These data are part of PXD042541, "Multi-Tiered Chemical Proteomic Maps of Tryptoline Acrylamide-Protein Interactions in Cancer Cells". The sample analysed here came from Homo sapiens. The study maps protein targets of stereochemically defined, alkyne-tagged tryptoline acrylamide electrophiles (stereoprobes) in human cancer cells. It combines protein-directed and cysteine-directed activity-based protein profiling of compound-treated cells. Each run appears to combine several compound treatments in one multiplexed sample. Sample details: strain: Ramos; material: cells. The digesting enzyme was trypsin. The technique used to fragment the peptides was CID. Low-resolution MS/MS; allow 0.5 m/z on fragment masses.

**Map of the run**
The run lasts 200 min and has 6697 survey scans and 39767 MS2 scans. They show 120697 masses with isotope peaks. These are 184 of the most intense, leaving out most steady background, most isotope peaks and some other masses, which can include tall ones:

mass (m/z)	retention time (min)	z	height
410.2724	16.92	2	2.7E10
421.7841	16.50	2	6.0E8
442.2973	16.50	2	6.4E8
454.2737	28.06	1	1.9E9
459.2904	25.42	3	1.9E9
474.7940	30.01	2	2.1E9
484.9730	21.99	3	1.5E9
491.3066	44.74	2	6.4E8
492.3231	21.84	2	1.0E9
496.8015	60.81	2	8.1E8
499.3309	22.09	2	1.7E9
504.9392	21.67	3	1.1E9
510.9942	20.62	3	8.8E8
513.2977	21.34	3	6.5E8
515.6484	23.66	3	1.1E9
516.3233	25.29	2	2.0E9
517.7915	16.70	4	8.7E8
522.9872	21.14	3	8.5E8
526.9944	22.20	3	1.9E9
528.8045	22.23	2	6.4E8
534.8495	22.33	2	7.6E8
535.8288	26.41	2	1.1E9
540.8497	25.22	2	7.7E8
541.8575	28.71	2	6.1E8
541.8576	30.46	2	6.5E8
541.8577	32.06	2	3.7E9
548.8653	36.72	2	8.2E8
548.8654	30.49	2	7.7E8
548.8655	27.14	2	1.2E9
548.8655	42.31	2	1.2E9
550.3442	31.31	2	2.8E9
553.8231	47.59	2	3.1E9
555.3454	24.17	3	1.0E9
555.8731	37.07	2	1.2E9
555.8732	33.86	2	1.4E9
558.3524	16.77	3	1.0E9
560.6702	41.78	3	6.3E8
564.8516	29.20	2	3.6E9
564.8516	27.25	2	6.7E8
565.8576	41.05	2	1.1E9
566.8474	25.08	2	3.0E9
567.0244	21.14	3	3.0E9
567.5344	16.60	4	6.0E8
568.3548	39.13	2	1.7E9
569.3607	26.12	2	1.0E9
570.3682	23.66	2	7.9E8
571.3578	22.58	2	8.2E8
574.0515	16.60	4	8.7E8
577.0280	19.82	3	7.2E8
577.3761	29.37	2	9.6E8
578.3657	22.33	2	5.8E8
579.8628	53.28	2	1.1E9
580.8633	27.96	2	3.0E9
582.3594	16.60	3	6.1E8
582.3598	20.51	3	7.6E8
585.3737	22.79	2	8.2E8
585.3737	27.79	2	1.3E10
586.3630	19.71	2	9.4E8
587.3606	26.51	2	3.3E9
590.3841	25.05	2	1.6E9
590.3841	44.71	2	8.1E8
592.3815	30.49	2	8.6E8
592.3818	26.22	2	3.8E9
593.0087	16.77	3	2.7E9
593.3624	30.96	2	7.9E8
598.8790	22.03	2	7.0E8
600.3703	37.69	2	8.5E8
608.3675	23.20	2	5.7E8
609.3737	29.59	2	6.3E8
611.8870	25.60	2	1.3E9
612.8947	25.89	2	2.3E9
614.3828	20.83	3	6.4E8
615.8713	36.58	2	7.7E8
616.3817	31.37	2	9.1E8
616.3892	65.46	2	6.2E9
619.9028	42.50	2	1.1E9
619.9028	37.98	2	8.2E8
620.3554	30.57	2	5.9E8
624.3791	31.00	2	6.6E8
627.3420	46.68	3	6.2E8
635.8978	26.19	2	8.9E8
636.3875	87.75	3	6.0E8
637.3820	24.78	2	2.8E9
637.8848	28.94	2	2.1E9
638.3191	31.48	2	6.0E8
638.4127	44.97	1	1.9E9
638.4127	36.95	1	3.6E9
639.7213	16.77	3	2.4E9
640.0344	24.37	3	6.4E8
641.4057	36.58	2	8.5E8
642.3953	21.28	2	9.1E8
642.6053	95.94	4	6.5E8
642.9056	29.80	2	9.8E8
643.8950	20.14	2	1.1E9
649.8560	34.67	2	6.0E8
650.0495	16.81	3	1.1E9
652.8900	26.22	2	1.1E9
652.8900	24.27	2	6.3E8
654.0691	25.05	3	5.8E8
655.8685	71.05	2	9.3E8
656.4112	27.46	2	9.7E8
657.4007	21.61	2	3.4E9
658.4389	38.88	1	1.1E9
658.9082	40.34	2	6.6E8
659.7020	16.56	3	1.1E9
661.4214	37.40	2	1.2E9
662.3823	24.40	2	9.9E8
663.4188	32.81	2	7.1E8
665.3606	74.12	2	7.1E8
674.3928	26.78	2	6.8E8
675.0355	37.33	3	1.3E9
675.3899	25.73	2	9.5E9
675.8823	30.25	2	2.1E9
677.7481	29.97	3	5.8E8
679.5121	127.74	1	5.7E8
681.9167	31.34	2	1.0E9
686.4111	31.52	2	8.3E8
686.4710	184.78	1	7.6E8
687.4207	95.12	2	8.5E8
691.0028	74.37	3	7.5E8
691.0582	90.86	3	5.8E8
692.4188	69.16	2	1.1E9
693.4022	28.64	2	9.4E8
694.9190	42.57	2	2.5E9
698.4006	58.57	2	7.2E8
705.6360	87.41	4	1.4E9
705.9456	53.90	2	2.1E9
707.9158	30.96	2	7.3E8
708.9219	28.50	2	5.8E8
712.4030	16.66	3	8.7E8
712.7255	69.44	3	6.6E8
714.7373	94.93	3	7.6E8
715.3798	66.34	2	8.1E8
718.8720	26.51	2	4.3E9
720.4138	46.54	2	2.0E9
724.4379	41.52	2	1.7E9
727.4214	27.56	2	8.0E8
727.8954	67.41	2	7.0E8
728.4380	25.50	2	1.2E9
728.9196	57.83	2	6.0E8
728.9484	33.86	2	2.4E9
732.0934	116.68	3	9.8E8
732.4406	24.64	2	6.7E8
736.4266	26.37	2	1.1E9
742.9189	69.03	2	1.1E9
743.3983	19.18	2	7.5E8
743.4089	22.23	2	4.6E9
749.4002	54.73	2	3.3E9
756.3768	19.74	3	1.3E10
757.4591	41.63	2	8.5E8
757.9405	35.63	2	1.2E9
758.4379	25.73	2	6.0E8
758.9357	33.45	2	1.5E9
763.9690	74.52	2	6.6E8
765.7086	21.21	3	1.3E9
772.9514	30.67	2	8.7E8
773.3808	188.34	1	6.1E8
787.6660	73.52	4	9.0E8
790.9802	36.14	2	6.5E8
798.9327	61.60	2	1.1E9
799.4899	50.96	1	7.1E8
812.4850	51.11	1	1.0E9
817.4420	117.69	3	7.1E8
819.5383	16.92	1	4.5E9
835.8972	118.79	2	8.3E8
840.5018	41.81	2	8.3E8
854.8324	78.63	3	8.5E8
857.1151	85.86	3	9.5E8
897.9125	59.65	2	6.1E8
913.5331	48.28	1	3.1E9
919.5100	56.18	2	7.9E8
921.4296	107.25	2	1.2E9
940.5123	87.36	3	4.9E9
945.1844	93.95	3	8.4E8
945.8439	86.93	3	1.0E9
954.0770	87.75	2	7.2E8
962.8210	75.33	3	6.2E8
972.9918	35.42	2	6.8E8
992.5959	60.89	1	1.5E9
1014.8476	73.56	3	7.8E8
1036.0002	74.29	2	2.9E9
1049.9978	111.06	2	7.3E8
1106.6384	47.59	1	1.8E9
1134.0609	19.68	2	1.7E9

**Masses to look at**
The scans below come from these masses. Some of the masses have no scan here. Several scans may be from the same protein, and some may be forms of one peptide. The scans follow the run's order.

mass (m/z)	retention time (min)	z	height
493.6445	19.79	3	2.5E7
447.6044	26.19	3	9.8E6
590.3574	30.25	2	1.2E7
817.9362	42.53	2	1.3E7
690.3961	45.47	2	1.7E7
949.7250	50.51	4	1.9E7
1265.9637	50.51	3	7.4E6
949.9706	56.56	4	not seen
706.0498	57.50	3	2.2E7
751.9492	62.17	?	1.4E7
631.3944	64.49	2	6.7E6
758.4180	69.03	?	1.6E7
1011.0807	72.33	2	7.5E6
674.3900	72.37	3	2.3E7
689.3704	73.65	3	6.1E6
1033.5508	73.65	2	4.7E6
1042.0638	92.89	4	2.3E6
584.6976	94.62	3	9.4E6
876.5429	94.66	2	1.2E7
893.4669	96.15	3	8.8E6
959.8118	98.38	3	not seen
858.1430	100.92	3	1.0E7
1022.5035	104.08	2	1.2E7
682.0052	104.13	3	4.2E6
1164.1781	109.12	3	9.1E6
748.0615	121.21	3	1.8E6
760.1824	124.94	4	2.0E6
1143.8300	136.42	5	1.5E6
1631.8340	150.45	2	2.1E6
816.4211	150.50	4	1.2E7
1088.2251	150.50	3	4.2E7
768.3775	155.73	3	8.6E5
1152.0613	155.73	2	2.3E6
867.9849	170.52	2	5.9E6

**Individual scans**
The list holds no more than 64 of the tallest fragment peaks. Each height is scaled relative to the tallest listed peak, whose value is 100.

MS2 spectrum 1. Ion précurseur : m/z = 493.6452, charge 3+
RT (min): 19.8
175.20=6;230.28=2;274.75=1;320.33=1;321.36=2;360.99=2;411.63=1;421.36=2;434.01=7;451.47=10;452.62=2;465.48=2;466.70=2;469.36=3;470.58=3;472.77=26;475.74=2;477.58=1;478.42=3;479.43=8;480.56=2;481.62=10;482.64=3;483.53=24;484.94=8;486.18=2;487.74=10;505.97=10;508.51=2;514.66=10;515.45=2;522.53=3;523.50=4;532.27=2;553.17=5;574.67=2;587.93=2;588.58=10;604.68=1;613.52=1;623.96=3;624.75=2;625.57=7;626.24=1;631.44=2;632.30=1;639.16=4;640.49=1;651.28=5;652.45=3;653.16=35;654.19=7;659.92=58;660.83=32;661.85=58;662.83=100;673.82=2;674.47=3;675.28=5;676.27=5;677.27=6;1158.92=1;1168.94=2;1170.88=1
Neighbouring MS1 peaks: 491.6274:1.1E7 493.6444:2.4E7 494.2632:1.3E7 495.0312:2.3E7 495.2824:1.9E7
Explained peaks: 653.16 [b6^2] | 483.53 [b3^2] | 514.66 [y6-H2O^2 or y4] | 588.58 [b5^2] | 487.74 [p-H2O^3] | 434.01 [b2^2] | 175.20 [y1]
Candidate sequences:
1) (+304.21)-EK(+304.21)VPLER - 95%
Protein: Protein arginine methyltransferase NDUFAF7, mitochondrial (NDUFAF7, Q7L592)

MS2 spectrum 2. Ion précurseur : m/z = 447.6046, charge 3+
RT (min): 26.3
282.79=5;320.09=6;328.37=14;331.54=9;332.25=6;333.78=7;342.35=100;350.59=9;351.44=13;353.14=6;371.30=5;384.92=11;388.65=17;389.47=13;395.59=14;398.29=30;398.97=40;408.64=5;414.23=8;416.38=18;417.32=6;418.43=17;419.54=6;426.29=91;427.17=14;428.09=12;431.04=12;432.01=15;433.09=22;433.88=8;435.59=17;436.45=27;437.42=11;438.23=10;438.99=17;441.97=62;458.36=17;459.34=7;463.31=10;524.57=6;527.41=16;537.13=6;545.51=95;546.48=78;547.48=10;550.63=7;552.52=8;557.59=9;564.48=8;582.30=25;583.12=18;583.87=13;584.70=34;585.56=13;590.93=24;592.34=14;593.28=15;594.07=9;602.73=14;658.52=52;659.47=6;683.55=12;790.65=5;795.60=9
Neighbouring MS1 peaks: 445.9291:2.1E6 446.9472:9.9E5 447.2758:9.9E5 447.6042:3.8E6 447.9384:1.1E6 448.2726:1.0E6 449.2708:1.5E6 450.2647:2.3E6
Explained peaks: 342.35 [b3^2] | 545.51 [y4] | 441.97 [p-H2O^3] | 658.52 [y5] | 398.97 [b4^2] | 398.29 [y6^2] | 416.38 [y3] | 418.43 [b1] | 527.41 [b6^2 or y4-H2O] | 583.87 [b7^2] | 683.55 [b3] | 463.31 [b5^2] | 795.60 [y6] | 659.47 [y5 13C] | 417.32 [y3 13C] | 419.54 [b1 13C]
Candidate sequences:
1) (+304.21)-LQHLEQLR - 99%
Protein: Lysine-specific demethylase 6A (KDM6A, O15550) (or a close relative)

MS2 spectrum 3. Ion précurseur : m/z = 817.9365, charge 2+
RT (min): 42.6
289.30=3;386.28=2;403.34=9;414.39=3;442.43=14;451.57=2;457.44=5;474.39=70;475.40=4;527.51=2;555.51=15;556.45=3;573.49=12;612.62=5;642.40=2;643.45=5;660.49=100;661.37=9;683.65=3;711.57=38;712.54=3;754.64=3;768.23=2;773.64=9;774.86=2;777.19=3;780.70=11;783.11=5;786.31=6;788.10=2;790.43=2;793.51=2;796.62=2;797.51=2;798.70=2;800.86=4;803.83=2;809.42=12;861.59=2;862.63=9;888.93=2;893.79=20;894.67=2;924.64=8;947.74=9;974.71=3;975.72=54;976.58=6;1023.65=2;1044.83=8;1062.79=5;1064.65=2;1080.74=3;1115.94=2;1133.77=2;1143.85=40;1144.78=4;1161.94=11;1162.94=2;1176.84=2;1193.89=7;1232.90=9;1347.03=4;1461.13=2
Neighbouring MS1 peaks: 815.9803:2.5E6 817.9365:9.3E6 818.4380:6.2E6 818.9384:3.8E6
Explained peaks: 660.49 [y6] | 474.39 [y4] | 975.72 [b6] | 1143.85 [b8-H2O] | 711.57 [b4] | 555.51 [b2] | 442.43 [b1] | 809.42 [p-H2O^2] | 573.49 [y5] | 1161.94 [b8] | 661.37 [y6 13C] | 862.63 [b5] | 947.74 [a6] | 403.34 [y3] | 773.64 [y7] | 1232.90 [b9] | 1044.83 [b7-H2O] | 924.64 [y8] | 1193.89 [y11] | 976.58 [b6 13C] | 1062.79 [b7] | 643.45 [y6-NH3] | 457.44 [y4-NH3] | 612.62 [b3] | 1347.03 [b10] | 475.40 [y4 13C] | 1144.78 [b8-H2O 13C] | 414.39 [a1] | 1080.74 [y10] | 289.30 [y2] | 712.54 [b4 13C] | 683.65 [a4] | 1162.94 [b8 13C] | 1023.65 [y9] | 527.51 [a2]
Candidate sequences:
1) (+304.21)-HIGVC(+47.98)ISVANNR - 45%
2) (+304.21)-HLGVC(+47.98)ISVANNR - 45%
These differ only by I and L, which have the same mass.
Protein: Heterogeneous nuclear ribonucleoprotein Q (SYNCRIP, O60506) (or a close relative)

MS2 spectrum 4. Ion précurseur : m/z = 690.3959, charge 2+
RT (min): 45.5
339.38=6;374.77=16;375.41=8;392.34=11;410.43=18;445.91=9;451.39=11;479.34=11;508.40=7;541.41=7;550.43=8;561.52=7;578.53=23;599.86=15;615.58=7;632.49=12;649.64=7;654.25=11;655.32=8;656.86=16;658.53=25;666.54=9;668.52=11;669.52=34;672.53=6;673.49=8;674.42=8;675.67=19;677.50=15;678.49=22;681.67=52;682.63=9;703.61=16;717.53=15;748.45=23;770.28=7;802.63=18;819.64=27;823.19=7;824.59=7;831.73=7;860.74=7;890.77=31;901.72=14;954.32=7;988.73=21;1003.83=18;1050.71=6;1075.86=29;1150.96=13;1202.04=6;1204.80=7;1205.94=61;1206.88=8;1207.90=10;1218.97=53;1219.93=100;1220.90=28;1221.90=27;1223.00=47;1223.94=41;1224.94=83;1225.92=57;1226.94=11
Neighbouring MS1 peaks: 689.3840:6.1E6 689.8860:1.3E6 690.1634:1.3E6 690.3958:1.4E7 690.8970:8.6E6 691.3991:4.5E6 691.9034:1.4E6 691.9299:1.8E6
Explained peaks: 1205.94 [b10] | 681.67 [p-H2O^2] | 890.77 [b7] | 819.64 [b6] | 578.53 [b3] | 988.73 [y10] | 1003.83 [b8] | 802.63 [y8] | 703.61 [y7] | 677.50 [b4] | 901.72 [y9] | 632.49 [y6] | 479.34 [b2] | 451.39 [a2 or y9^2] | 392.34 [b1] | 1206.88 [b10 13C] | 550.43 [a3] | 649.64 [a4] | 561.52 [y5] | 615.58 [y6-NH3]
Candidate sequences:
1) (+304.21)-SSVVAAALSDR - 99%
Protein: Fanconi anemia group B protein (FANCB, Q8NB91)

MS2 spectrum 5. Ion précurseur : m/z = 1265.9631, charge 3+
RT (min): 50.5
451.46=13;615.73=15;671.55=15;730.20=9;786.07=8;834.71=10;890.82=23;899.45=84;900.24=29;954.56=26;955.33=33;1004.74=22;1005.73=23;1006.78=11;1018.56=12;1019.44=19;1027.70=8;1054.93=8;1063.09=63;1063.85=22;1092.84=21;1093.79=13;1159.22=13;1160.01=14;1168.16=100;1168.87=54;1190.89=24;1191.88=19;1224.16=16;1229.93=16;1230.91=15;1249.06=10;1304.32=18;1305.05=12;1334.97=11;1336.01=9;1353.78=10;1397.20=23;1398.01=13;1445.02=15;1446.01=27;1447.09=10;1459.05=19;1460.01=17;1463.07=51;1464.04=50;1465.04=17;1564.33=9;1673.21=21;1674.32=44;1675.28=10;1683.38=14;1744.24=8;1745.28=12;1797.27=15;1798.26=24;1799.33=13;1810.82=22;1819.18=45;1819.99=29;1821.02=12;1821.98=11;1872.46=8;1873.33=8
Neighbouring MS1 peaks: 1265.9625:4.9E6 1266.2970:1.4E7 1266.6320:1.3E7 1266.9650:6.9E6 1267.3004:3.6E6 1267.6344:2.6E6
Explained peaks: 1463.07 [b10] | 1464.04 [b10 13C] | 1446.01 [b10-NH3] | 1190.89 [b7] | 1005.73 [y6] | 890.82 [b5] | 1004.74 [b6] | 1092.84 [y7] | 1673.21 [b12] | 1459.05 [y11] | 1191.88 [b7 13C] | 1460.01 [y11 13C] | 1229.93 [y8] | 1797.27 [y14] | 1445.02 [b10-H2O or y24-H2O^2] | 671.55 [y3] | 451.46 [y1] | 1093.79 [y7 13C] | 1006.78 [y6 13C] | 1334.97 [b9] | 834.71 [y4] | 1447.09 [b10-NH3 13C] | 1336.01 [b9 13C] | 730.20 [y11^2] | 1744.24 [b13]
Candidate sequences:
1) (+304.21)-QTNNQNWGSQPIAQQPLQGGDHSGNYGYK(+304.21) - 99%
Protein: Heterogeneous nuclear ribonucleoprotein Q (SYNCRIP, O60506)

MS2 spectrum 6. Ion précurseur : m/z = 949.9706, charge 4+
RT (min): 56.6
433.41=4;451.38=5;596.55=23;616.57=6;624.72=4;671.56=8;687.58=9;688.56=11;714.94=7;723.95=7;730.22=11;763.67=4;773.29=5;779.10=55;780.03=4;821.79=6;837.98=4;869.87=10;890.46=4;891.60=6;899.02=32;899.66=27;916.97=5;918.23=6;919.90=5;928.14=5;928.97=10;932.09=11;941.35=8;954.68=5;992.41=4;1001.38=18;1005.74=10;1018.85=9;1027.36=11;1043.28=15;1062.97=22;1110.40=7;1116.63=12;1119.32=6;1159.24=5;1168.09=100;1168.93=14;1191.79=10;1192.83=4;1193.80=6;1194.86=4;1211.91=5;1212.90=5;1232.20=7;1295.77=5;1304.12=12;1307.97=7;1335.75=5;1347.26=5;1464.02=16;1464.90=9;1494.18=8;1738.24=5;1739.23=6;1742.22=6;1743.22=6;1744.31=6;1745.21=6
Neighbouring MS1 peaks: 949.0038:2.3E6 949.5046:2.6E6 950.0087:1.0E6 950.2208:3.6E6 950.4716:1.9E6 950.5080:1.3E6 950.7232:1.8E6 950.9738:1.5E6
Explained peaks: 1168.09 [y19^2] | 779.10 [y19^3] | 899.02 [y14^2] | 596.55 [y2-H2O or b7^2] | 1062.97 [y17^2] | 1001.38 [b15^2] | 1464.02 [b10] | 1304.12 [y22^2] | 1027.36 [y16^2] | 730.22 [y11^2] | 1005.74 [y6] | 1191.79 [b7] | 869.87 [y22^3] | 1464.90 [b10 13C] | 671.56 [y3] | 891.60 [b5] | 1119.32 [y18^2] | 451.38 [y1] | 928.14 [b14-H2O^2] | 1335.75 [b9] | 763.67 [b4] | 1192.83 [b7 13C] | 433.41 [b1]
Candidate sequences:
1) (+304.21)-QTNN(+0.98)QNWGSQPIAQQPLQGGDHSGNYGYK(+304.21) - 20%
2) (+304.21)-QTN(+0.98)NQNWGSQPIAQQPLQGGDHSGNYGYK(+304.21) - 15%
3) (+304.21)-QTNNQNWGSQPIAQQ(+0.98)PLQGGDHSGNYGYK(+304.21) - 15%
4) (+304.21)-QTNNQNWGSQPIAQ(+0.98)QPLQGGDHSGNYGYK(+304.21) - 15%
Same sequence; the site is what is uncertain.
Protein: Heterogeneous nuclear ribonucleoprotein Q (SYNCRIP, O60506), if the peptide is right

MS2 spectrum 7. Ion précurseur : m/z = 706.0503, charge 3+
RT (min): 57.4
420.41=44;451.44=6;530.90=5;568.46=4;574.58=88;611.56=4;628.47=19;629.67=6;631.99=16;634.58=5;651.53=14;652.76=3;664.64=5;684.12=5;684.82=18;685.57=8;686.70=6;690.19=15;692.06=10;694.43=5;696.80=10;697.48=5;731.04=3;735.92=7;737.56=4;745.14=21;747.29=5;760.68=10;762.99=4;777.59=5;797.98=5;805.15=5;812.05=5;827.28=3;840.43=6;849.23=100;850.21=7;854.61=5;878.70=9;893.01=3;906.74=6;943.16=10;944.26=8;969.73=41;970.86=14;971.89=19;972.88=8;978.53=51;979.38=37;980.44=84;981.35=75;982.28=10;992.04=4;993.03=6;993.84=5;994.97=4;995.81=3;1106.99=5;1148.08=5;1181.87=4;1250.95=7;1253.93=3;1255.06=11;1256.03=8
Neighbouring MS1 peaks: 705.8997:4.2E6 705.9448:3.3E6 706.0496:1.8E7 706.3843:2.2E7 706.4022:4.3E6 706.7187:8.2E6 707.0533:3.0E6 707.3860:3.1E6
Explained peaks: 849.23 [y12^2] | 574.58 [y7^2] | 420.41 [b1] | 969.73 [b6] | 745.14 [b8^2] | 971.89 [b12^2] | 628.47 [y5] | 631.99 [y8^2] | 970.86 [b6 13C] | 696.80 [y9^2] | 878.70 [b11^2] | 629.67 [y5 13C] | 747.29 [y10^2] | 854.61 [b5] | 530.90 [y6^2]
Candidate sequences:
1) (+304.21)-N(+0.98)GFTEDSK(+304.21)PGIWR - 95%
Protein: E3 ubiquitin-protein ligase pellino homolog 1 (PELI1, Q96FA3)

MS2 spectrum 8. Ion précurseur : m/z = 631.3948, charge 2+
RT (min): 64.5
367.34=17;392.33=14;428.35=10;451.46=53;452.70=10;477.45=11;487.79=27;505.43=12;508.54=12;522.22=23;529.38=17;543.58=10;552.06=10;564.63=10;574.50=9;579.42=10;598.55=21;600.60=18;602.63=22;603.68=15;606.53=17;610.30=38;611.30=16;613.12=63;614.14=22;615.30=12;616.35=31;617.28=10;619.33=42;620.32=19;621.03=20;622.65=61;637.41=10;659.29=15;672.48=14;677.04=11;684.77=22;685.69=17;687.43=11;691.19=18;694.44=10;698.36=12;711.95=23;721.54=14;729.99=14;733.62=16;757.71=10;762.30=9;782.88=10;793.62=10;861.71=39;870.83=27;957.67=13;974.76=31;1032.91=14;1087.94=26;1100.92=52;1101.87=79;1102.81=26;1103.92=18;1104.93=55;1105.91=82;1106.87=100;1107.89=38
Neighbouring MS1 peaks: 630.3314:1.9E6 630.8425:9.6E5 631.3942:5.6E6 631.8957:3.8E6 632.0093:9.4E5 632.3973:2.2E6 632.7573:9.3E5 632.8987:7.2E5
Explained peaks: 622.65 [p-H2O^2] | 861.71 [b5] | 974.76 [b6] | 870.83 [y7] | 1087.94 [b7] | 606.53 [a3] | 529.38 [y4] | 733.62 [b4] | 392.33 [b1] | 957.67 [b6-NH3] | 505.43 [b2] | 477.45 [a2] | 757.71 [y6]
Candidate sequences:
1) (+304.21)-SIEVQLLR - 98%
Protein: Serine/threonine-protein kinase SMG1 (SMG1, Q96Q15)

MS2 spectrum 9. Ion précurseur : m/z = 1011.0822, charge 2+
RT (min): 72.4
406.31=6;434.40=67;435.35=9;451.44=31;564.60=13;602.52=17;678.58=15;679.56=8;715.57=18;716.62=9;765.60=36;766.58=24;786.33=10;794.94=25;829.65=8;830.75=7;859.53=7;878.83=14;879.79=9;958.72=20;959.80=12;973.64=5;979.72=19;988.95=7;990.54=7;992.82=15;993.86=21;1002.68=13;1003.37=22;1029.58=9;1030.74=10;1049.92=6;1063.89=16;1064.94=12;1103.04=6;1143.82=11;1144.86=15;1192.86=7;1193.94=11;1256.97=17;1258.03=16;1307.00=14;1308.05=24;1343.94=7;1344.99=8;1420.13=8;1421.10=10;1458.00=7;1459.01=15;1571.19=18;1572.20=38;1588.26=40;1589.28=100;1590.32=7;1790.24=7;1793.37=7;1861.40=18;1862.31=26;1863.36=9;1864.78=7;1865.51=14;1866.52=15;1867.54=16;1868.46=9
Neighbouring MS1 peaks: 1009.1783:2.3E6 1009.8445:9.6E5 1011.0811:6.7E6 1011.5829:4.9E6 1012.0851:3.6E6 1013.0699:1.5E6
Explained peaks: 434.40 [b1] | 1588.26 [y12] | 765.60 [y4] | 451.44 [y1] | 794.94 [y12^2] | 958.72 [b6] | 715.57 [b4] | 1256.97 [b9] | 602.52 [b3] | 1063.89 [y7] | 1258.03 [b9 13C] | 678.58 [y3] | 992.82 [y6] | 1307.00 [y9] | 878.83 [y5] | 564.60 [y2] | 1064.94 [y7 13C] | 959.80 [b6 13C] | 1143.82 [b8] | 1029.58 [b7] | 435.35 [b1 13C] | 716.62 [b4 13C] | 879.79 [y5 13C] | 829.65 [b5] | 679.56 [y3 13C] | 1420.13 [y10] | 1343.94 [b10] | 1192.86 [y8] | 1458.00 [b11] | 406.31 [a1]
Candidate sequences:
1) (+304.21)-EPALNEANLSNLK(+304.21) - 99%
Protein: Proteasome activator complex subunit 1 (PSME1, Q06323)

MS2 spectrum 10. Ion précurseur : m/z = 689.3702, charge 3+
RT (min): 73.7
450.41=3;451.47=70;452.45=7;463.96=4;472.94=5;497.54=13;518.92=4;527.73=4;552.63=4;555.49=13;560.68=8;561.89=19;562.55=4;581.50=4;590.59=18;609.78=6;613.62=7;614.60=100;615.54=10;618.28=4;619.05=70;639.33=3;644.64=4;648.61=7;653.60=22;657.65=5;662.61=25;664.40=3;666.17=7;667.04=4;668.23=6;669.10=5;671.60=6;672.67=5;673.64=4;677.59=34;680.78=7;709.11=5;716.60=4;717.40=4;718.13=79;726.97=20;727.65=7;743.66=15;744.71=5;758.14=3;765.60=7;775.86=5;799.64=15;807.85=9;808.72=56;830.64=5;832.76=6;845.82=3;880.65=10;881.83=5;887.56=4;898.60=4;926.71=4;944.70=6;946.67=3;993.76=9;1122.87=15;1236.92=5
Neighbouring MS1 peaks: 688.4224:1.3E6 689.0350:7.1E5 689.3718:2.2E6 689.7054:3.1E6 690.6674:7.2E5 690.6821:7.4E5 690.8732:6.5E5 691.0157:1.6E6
Explained peaks: 614.60 [y2] | 718.13 [b11-H2O^2] | 619.05 [b9^2] | 451.47 [y1] | 808.72 [b12^2] | 662.61 [b10^2] | 653.60 [b10-H2O^2] | 726.97 [b11^2] | 561.89 [b7^2] | 590.59 [b8^2] | 1122.87 [b7] | 799.64 [b12-H2O^2] | 743.66 [y3] | 497.54 [b6^2] | 555.49 [b2] | 880.65 [b5] | 615.54 [y2 13C] | 993.76 [b6] | 765.60 [b4] | 452.45 [y1 13C] | 944.70 [y6] | 472.94 [y6^2] | 830.64 [y4] | 1236.92 [b9] | 881.83 [b5 13C] | 744.71 [y3 13C] | 887.56 [y5] | 926.71 [y6-H2O]
Candidate sequences:
1) (+304.21)-SYPLDLEGGSEYK(+304.21) - 99%
Protein: tRNA (cytidine(32)/guanosine(34)-2'-O)-methyltransferase (FTSJ1, Q9UET6)

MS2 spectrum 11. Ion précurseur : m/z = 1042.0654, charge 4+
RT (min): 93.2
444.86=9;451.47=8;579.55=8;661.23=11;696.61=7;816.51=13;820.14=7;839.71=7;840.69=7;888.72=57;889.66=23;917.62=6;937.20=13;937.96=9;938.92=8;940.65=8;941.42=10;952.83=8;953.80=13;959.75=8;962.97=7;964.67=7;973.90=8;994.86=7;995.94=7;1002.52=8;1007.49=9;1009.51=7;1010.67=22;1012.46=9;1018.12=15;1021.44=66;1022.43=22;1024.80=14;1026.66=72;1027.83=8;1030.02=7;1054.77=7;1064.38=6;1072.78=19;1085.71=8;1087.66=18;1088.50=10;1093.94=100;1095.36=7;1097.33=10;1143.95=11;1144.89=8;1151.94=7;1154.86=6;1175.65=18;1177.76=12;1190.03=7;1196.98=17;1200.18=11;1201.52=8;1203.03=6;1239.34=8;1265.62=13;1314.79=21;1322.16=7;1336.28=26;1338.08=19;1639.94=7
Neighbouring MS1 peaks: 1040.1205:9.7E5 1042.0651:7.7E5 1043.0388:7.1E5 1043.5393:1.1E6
Explained peaks: 1026.66 [b6] | 1021.44 [b13-H2O^2 or b13-NH3^2] | 888.72 [y5] | 889.66 [y5 13C] | 937.20 [b11^2] | 1143.95 [b15^2] | 661.23 [y6^2] | 444.86 [y5^2] | 451.47 [y1] | 940.65 [y11^2] | 1027.83 [b6 13C] | 579.55 [y2] | 1030.02 [b13^2] | 1009.51 [b6-NH3] | 696.61 [y7^2]
Candidate sequences:
1) (+304.21)-AM(+15.99)EEMNGK(+304.21)DLEGENIEIVFAK(+304.21)PPDQK(+304.21) - 45%
2) (+304.21)-AMEEM(+15.99)NGK(+304.21)DLEGENIEIVFAK(+304.21)PPDQK(+304.21) - 45%
Same sequence; the site is what is uncertain.
Protein: Heterogeneous nuclear ribonucleoprotein Q (SYNCRIP, O60506)

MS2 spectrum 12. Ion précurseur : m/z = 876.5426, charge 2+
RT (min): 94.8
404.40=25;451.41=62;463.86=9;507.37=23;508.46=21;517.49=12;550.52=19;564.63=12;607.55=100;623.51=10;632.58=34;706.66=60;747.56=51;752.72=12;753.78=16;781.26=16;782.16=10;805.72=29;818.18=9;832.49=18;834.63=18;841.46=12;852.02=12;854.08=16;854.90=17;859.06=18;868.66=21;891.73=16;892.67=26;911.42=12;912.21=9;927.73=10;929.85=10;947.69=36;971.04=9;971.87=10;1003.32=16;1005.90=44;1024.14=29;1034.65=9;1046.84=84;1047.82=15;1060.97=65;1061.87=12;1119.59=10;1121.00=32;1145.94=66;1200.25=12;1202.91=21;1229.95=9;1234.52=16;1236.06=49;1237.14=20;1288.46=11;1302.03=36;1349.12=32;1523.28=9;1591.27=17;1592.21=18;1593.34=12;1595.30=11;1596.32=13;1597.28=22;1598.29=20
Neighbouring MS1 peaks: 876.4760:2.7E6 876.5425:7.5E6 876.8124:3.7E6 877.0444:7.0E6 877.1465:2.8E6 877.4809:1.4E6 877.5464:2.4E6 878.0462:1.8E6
Explained peaks: 607.55 [y3] | 1046.84 [b7] | 1145.94 [b8] | 451.41 [y1] | 706.66 [y4] | 747.56 [b4] | 1236.06 [y9] | 1005.90 [y7] | 1302.03 [b10] | 947.69 [b6] | 632.58 [b3] | 1121.00 [y8] | 1349.12 [y10] | 805.72 [y5] | 404.40 [b1] | 1202.91 [b9] | 1237.14 [y9 13C] | 550.52 [y2] | 834.63 [b5] | 1047.82 [b7 13C] | 517.49 [b2]
Candidate sequences:
1) (+304.21)-VIDDSLVVGVK(+304.21) - 99%
Protein: Fanconi anemia group B protein (FANCB, Q8NB91)

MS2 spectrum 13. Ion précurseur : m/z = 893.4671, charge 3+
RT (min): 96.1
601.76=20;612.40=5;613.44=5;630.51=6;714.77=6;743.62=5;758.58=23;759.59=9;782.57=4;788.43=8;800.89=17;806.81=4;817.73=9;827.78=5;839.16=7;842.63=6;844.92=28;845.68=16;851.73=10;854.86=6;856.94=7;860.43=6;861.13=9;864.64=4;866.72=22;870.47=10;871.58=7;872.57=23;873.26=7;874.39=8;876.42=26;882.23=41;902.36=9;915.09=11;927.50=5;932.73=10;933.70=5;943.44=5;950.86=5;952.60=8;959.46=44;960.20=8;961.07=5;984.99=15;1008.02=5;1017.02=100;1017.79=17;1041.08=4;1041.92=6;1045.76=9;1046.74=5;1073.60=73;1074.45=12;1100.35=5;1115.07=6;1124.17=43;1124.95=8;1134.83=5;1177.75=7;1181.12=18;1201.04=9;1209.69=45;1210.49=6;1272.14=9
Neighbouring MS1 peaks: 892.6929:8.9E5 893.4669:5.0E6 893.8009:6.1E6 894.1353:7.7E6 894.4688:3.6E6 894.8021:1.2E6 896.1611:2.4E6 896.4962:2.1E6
Explained peaks: none
Candidate sequences: no peptide assigned

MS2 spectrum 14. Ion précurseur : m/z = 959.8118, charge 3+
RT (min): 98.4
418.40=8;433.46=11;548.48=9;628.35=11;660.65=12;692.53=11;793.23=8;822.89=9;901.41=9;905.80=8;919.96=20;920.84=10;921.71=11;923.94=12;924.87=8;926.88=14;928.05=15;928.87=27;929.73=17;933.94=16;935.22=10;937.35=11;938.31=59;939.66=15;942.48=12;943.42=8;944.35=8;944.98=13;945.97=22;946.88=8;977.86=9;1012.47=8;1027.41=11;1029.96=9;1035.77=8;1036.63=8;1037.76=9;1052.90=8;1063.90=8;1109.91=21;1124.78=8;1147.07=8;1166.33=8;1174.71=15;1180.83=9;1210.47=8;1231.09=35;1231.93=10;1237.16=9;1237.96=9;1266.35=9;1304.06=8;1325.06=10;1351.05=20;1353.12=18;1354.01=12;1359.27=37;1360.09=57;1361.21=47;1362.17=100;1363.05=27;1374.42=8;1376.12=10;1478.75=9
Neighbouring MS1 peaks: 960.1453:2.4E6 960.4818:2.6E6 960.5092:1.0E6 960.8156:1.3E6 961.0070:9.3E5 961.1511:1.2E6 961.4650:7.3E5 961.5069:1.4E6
Explained peaks: 1109.91 [y18^2] | 942.48 [b14^2] | 692.53 [y10^2] | 433.46 [y6^2] | 1180.83 [b8] | 1304.06 [b19^2] | 418.40 [b1] | 1035.77 [y17^2]
Candidate sequences:
1) (+304.21)-LLEFSSAQGQEELFEYC(+57.02)NRPR - 90%
Protein: NADPH-dependent diflavin oxidoreductase 1 (NDOR1, Q9UHB4)

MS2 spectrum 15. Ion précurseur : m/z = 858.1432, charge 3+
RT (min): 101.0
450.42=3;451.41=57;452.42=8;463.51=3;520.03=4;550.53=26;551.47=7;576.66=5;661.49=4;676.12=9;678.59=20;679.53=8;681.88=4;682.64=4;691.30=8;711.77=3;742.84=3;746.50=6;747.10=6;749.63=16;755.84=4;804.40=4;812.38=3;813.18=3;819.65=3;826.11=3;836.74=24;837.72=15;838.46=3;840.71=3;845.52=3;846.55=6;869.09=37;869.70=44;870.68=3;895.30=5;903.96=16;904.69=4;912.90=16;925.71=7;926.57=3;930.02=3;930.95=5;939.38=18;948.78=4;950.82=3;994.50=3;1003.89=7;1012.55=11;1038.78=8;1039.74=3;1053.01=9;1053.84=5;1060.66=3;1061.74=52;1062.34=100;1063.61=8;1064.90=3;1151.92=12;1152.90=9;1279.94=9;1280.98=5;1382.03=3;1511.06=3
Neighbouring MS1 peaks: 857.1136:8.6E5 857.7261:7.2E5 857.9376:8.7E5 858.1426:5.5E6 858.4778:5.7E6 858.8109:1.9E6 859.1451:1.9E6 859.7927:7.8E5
Explained peaks: 451.41 [y1] | 1061.74 [b16^2] | 869.09 [b12^2] | 550.53 [y2] | 836.74 [y5] | 678.59 [y3] | 939.38 [b14-H2O^2] | 912.90 [b13^2] | 749.63 [y4] | 837.72 [y5 13C] | 1151.92 [b7] | 1053.01 [b16-H2O^2] | 1279.94 [b8] | 1152.90 [b7 13C] | 452.42 [y1 13C] | 679.53 [y3 13C] | 691.30 [b9^2] | 1038.78 [b6] | 551.47 [y2 13C] | 925.71 [b5] | 1280.98 [b8 13C] | 926.57 [b5 13C] | 1039.74 [b6 13C] | 819.65 [y5-NH3] | 711.77 [y10^2]
Candidate sequences:
1) (+304.21)-EAYEQLLQTENLSAQVK(+304.21) - 99%
Protein: Lysine-specific demethylase 6A (KDM6A, O15550)

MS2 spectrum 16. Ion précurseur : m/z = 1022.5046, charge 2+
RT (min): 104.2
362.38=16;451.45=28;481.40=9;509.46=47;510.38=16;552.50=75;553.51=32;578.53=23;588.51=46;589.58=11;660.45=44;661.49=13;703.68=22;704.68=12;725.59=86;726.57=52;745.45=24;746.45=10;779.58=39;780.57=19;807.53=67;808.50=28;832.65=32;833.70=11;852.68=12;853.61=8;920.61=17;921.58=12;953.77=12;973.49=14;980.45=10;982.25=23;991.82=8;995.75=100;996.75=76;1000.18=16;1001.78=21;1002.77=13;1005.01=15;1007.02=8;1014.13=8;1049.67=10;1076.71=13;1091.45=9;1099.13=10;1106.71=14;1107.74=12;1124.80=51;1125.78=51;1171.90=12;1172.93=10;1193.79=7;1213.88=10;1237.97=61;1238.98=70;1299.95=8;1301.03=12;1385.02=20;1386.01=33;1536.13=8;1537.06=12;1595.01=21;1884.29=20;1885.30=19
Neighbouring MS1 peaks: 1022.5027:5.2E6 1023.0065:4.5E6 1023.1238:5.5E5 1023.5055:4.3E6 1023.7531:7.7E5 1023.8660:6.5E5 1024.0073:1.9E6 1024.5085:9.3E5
Explained peaks: 995.75 [y5] | 996.75 [y5 13C] | 807.53 [b4] | 1237.97 [y7] | 1124.80 [y6] | 509.46 [b2] | 588.51 [y2] | 660.45 [b3] | 779.58 [a4] | 832.65 [y4] | 451.45 [y1] | 808.50 [b4 13C] | 703.68 [y3] | 1385.02 [y8] | 920.61 [b5] | 510.38 [b2 13C] | 362.38 [b1] | 1106.71 [y6-H2O] | 661.49 [b3 13C] | 921.58 [b5 13C] | 704.68 [y3 13C] | 833.70 [y4 13C] | 589.58 [y2 13C] | 1049.67 [b6] | 481.40 [a2]
Candidate sequences:
1) (+304.21)-GFC(+47.98)FLEYEDHK(+304.21) - 90%
Protein: Heterogeneous nuclear ribonucleoprotein Q (SYNCRIP, O60506) (or a close relative)

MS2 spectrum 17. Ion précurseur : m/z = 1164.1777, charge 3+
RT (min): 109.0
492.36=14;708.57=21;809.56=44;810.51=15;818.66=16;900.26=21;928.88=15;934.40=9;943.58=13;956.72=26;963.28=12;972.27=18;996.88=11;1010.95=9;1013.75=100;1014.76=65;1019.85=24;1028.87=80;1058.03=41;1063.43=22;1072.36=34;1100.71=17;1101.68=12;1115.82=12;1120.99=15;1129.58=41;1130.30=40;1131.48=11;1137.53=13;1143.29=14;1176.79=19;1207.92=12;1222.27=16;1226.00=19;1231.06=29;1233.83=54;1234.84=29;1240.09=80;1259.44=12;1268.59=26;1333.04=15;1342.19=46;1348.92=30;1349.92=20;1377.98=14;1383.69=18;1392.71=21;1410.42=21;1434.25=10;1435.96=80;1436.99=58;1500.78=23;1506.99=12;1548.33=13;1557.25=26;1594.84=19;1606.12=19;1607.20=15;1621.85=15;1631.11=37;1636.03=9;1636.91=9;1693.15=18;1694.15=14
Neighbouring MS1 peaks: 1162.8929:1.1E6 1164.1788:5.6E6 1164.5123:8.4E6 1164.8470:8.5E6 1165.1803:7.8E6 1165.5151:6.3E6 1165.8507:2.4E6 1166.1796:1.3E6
Explained peaks: none
Candidate sequences: no reliable match

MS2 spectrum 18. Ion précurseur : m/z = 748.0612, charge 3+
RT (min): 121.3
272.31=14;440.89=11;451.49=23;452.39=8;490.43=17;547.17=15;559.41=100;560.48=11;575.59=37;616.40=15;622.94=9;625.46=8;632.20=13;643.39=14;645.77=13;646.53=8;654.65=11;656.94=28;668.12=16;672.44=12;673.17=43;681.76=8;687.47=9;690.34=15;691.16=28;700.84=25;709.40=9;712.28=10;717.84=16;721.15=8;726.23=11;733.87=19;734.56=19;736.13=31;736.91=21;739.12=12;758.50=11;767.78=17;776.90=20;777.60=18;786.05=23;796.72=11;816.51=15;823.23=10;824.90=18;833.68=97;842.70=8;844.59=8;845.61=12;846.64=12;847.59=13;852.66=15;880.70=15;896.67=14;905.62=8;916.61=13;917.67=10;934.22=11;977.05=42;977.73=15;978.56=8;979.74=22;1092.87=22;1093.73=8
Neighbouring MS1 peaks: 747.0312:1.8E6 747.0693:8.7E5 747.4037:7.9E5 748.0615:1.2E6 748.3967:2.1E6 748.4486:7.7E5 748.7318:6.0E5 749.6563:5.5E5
Explained peaks: 559.41 [y5] | 833.68 [b13-H2O^2] | 673.17 [y13-H2O^2] | 977.05 [b16^2] | 575.59 [b8^2 or y11^2] | 656.94 [b9^2] | 786.05 [b12^2 or y15-H2O^2] | 979.74 [b6] | 1092.87 [b7] | 816.51 [y8] | 880.70 [b5] | 272.31 [y2-H2O] | 672.44 [y6] | 560.48 [y5 13C] | 681.76 [y13^2] | 842.70 [b13^2]
Candidate sequences:
1) (+304.21)-YGELIVLGYNGSLPN(+0.98)GDR - 90%
Protein: E3 ubiquitin-protein ligase pellino homolog 1 (PELI1, Q96FA3)

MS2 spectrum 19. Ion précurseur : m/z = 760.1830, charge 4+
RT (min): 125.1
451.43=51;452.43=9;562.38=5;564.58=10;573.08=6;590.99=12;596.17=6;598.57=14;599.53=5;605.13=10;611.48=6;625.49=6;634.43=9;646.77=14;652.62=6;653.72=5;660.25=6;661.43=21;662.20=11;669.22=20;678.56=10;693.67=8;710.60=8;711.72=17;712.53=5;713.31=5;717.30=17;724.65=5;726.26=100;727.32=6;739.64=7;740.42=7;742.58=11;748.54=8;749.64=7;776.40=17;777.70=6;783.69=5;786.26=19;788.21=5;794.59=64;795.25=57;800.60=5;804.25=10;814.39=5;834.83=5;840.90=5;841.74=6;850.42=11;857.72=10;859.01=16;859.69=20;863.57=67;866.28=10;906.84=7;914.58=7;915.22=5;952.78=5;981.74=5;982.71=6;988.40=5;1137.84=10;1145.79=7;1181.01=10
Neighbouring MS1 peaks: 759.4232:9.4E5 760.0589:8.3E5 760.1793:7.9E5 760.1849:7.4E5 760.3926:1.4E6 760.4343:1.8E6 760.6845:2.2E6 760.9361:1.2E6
Against scan 9, this peptide measures about 1016.55 Da heavier. Recurring here: that scan's y1, y2, y3 and y12^2.
Explained peaks: 726.26 [b10^2] | 794.59 [y12^2] | 451.43 [y1] | 661.43 [b9^2 or y3-NH3] | 717.30 [y14^3 or b10-H2O^2] | 776.40 [b7] | 859.01 [y13^2] | 564.58 [y2] | 857.72 [b13-H2O^2] | 866.28 [y18^3 or b13^2] | 678.56 [y3] | 804.25 [y16^3] | 1181.01 [b19^2] | 452.43 [y1 13C] | 710.60 [y10^2] | 611.48 [b6-H2O]
Candidate sequences:
1) ISELDAFLK(+304.21)EPALNEANLSNLK(+304.21) - 99%
Protein: Proteasome activator complex subunit 1 (PSME1, Q06323)

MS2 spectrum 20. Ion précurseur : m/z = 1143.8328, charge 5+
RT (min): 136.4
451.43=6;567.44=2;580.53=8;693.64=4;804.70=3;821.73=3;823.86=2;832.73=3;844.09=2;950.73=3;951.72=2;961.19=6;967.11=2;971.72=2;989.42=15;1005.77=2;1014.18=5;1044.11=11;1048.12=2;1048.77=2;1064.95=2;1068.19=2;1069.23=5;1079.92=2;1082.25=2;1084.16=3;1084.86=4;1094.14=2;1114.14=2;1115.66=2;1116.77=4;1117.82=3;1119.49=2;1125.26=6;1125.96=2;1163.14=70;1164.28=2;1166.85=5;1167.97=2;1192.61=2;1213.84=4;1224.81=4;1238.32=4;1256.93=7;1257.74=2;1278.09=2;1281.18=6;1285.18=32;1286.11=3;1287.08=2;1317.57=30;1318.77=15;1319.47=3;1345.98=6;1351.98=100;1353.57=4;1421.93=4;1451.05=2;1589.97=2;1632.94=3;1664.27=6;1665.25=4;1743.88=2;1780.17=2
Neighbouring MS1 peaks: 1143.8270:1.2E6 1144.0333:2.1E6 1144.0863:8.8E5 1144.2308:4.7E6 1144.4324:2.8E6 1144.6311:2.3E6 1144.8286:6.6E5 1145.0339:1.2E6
Explained peaks: 1351.98 [y21^2] | 580.53 [y2] | 451.43 [y1] | 1166.85 [y7] | 693.64 [y3] | 950.73 [y5] | 832.73 [y12^2] | 821.73 [y4] | 1079.92 [y6] | 1743.88 [b22^2] | 951.72 [y5 13C] | 1167.97 [y7 13C]
Candidate sequences:
1) (+304.21)-EK(+304.21)PK(+304.21)PDFYIQDINAGLRDETEIPEQLVPISSLSEEQLEK(+304.21) - 98%
Protein: tRNA:m(4)X modification enzyme TRM13 homolog (TRMT13, Q9NUP7)

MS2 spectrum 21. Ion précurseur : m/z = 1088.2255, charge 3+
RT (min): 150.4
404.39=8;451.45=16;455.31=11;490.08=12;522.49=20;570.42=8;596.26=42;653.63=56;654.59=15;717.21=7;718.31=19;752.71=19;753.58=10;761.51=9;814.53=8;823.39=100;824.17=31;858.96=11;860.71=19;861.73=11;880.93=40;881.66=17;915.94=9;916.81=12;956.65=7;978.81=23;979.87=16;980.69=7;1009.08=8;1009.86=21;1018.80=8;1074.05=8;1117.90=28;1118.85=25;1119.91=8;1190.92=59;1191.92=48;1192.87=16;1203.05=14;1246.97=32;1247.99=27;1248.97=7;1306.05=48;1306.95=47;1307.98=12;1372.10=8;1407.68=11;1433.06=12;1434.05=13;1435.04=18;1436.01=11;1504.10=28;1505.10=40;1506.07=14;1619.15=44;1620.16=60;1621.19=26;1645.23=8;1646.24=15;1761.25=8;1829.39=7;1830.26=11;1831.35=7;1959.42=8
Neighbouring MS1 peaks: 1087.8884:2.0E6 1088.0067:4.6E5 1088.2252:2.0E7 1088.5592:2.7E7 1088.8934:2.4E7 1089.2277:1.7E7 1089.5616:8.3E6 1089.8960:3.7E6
Explained peaks: 823.39 [y12^2] | 1190.92 [y8] | 653.63 [y3] | 1306.05 [b21^2 or y9] | 1619.15 [b12] | 596.26 [y8^2] | 880.93 [y13^2] | 1246.97 [b9] | 1504.10 [b11] | 1117.90 [b8] | 1247.99 [b9 13C] | 1118.85 [b8 13C] | 978.81 [y6] | 522.49 [y2] | 860.71 [b5] | 752.71 [y4] | 718.31 [y10^2] | 1435.04 [y10] | 881.66 [y5] | 451.45 [y1] | 654.59 [y3 13C] | 1434.05 [b10 13C] | 1433.06 [b10] | 490.08 [y6^2] | 1436.01 [y10 13C] | 861.73 [b5 13C] | 753.58 [y4 13C] | 404.39 [b1] | 1009.08 [y15^2] | 1645.23 [y12] | 1018.80 [b7] | 1829.39 [b14] | 717.21 [b10^2]
Candidate sequences:
1) (+304.21)-VWGNVGTVEWADPIEDPDPEVMAK(+304.21) - 99%
Protein: Heterogeneous nuclear ribonucleoprotein Q (SYNCRIP, O60506)

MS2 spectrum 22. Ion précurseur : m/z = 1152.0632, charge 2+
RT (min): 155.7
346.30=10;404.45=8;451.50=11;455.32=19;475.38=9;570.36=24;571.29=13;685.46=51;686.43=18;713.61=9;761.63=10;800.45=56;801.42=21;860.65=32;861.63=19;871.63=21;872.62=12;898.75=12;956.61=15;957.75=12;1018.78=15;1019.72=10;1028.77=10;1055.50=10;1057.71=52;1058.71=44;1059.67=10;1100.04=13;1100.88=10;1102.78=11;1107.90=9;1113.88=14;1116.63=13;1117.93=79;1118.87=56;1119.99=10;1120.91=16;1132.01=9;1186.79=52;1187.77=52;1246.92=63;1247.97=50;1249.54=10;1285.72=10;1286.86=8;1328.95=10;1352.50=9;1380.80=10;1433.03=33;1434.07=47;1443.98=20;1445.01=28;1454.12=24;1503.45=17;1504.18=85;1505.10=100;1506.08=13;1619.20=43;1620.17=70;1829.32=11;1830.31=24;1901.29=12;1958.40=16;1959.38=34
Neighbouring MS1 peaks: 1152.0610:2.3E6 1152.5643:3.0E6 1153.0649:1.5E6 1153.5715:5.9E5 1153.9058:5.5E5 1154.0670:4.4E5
Compared with scan 21, the neutral mass is about 959.54 Da lighter. The peaks in common include that scan's b5, b7, b8, b9, b10, b11, b12 and b14. Shifted by that mass: that scan's y10 to 475.38 (y4 here), y12 to 685.46 (y6 here).
Explained peaks: 1504.18 [b11] | 1117.93 [b8] | 1246.92 [b9] | 800.45 [y7] | 1118.87 [b8 13C] | 1186.79 [y10] | 1057.71 [y9] | 685.46 [y6] | 1247.97 [b9 13C] | 1058.71 [y9 13C] | 1619.20 [b12] | 1433.03 [b10] | 860.65 [b5] | 570.36 [y5-H2O] | 801.42 [y7 13C] | 871.63 [y8] | 1443.98 [y13] | 861.63 [b5 13C] | 686.43 [y6 13C] | 1958.40 [b15] | 1018.78 [b7] | 1100.04 [b8-H2O] | 872.62 [y8 13C] | 1829.32 [b14] | 1285.72 [y11] | 761.63 [b4] | 1019.72 [b7 13C] | 346.30 [y3] | 475.38 [y4] | 1286.86 [y11 13C] | 404.45 [b1]
Candidate sequences:
1) (+304.21)-VWGNVGTVEWADPIEDPD - 99%
Protein: Heterogeneous nuclear ribonucleoprotein Q (SYNCRIP, O60506)

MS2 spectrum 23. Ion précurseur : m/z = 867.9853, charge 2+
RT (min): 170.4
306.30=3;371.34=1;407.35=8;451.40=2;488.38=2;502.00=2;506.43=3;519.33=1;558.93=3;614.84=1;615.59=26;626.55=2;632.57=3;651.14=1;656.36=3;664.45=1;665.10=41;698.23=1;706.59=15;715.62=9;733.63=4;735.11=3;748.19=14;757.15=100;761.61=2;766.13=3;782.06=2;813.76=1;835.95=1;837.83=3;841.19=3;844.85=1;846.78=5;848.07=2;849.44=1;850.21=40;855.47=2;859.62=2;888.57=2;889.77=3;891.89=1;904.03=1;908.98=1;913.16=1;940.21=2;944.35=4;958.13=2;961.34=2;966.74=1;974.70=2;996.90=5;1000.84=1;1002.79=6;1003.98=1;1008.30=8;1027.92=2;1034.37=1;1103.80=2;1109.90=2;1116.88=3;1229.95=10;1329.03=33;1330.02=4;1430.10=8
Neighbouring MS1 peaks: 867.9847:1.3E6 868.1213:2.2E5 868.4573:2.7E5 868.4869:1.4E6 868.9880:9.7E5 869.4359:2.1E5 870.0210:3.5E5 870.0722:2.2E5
Explained peaks: 1329.03 [b9] | 615.59 [b3-NH3] | 1229.95 [b8] | 715.62 [y6-H2O] | 407.35 [y3] | 1430.10 [b10] | 1002.79 [b6] | 846.78 [y7] | 1330.02 [b9 13C] | 632.57 [b3] | 889.77 [b5] | 1116.88 [b7] | 506.43 [y4] | 306.30 [y2] | 761.61 [b4] | 1103.80 [y9] | 1003.98 [b6 13C]
Candidate sequences:
1) (+304.21)-DVIEQLNLVTTW - 99%
Protein: Proteasome activator complex subunit 1 (PSME1, Q06323)

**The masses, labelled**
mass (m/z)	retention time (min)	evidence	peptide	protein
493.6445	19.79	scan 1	(+304.21)-EK(+304.21)VPLER	NDUFAF7
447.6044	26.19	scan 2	(+304.21)-LQHLEQLR	KDM6A (or a close relative)
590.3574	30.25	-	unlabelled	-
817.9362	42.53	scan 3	(+304.21)-HIGVC(+47.98)ISVANNR (I or L uncertain)	SYNCRIP (or a close relative)
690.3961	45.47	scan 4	(+304.21)-SSVVAAALSDR	FANCB
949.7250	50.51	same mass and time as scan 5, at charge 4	(+304.21)-QTNNQNWGSQPIAQQPLQGGDHSGNYGYK(+304.21)	SYNCRIP
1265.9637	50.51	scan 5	(+304.21)-QTNNQNWGSQPIAQQPLQGGDHSGNYGYK(+304.21)	SYNCRIP
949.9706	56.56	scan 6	(+304.21)-QTNN(+0.98)QNWGSQPIAQQPLQGGDHSGNYGYK(+304.21) (only a guess)	SYNCRIP, if the peptide is right
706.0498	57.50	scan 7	(+304.21)-N(+0.98)GFTEDSK(+304.21)PGIWR	PELI1
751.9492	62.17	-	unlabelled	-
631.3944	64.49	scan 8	(+304.21)-SIEVQLLR	SMG1
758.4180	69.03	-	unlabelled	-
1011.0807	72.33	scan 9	(+304.21)-EPALNEANLSNLK(+304.21)	PSME1
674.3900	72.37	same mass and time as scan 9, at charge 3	(+304.21)-EPALNEANLSNLK(+304.21)	PSME1
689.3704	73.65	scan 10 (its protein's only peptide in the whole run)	(+304.21)-SYPLDLEGGSEYK(+304.21)	FTSJ1 (rests on one peptide)
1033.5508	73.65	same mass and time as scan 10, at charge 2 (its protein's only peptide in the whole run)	(+304.21)-SYPLDLEGGSEYK(+304.21)	FTSJ1 (rests on one peptide)
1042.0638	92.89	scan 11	(+304.21)-AM(+15.99)EEMNGK(+304.21)DLEGENIEIVFAK(+304.21)PPDQK(+304.21) (site uncertain)	SYNCRIP
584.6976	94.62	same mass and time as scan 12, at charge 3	(+304.21)-VIDDSLVVGVK(+304.21)	FANCB
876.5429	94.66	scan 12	(+304.21)-VIDDSLVVGVK(+304.21)	FANCB
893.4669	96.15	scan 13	unlabelled	-
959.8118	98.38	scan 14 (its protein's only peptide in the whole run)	(+304.21)-LLEFSSAQGQEELFEYC(+57.02)NRPR	NDOR1 (rests on one peptide)
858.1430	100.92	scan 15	(+304.21)-EAYEQLLQTENLSAQVK(+304.21)	KDM6A
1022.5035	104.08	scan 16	(+304.21)-GFC(+47.98)FLEYEDHK(+304.21)	SYNCRIP (or a close relative)
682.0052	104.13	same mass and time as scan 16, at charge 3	(+304.21)-GFC(+47.98)FLEYEDHK(+304.21)	SYNCRIP (or a close relative)
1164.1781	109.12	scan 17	unlabelled	-
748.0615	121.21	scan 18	(+304.21)-YGELIVLGYNGSLPN(+0.98)GDR	PELI1
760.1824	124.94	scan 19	ISELDAFLK(+304.21)EPALNEANLSNLK(+304.21)	PSME1
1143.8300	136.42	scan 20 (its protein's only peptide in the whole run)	(+304.21)-EK(+304.21)PK(+304.21)PDFYIQDINAGLRDETEIPEQLVPISSLSEEQLEK(+304.21)	TRMT13 (rests on one peptide)
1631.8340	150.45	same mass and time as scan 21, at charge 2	(+304.21)-VWGNVGTVEWADPIEDPDPEVMAK(+304.21)	SYNCRIP
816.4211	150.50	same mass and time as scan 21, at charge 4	(+304.21)-VWGNVGTVEWADPIEDPDPEVMAK(+304.21)	SYNCRIP
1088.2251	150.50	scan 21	(+304.21)-VWGNVGTVEWADPIEDPDPEVMAK(+304.21)	SYNCRIP
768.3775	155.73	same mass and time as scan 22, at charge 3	(+304.21)-VWGNVGTVEWADPIEDPD	SYNCRIP
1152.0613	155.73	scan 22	(+304.21)-VWGNVGTVEWADPIEDPD	SYNCRIP
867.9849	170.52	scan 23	(+304.21)-DVIEQLNLVTTW	PSME1

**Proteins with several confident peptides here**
- Scans 2 and 15: 2 peptides of Lysine-specific demethylase 6A (KDM6A, O15550). These scans cover residues 226-242 and 474-481 of its 1401 residues. 1 of the peptides could also come from a close relative.
- Scans 3, 5, 11, 16, 21 and 22: 6 peptides of Heterogeneous nuclear ribonucleoprotein Q (SYNCRIP, O60506). These scans cover residues 233-244, 287-297, 313-336, 387-412 and 579-607 of its 623 residues. 2 of the peptides could also come from a close relative. Scan 6 may belong here too.
- Scans 4 and 12: 2 peptides of Fanconi anemia group B protein (FANCB, Q8NB91). These scans cover residues 482-492 and 795-805 of its 859 residues.
- Scans 7 and 18: 2 peptides of E3 ubiquitin-protein ligase pellino homolog 1 (PELI1, Q96FA3). These scans cover residues 17-34 and 195-207 of its 418 residues.
- Scans 9, 19 and 23: 3 peptides of Proteasome activator complex subunit 1 (PSME1, Q06323). These scans cover residues 37-58 and 123-134 of its 249 residues.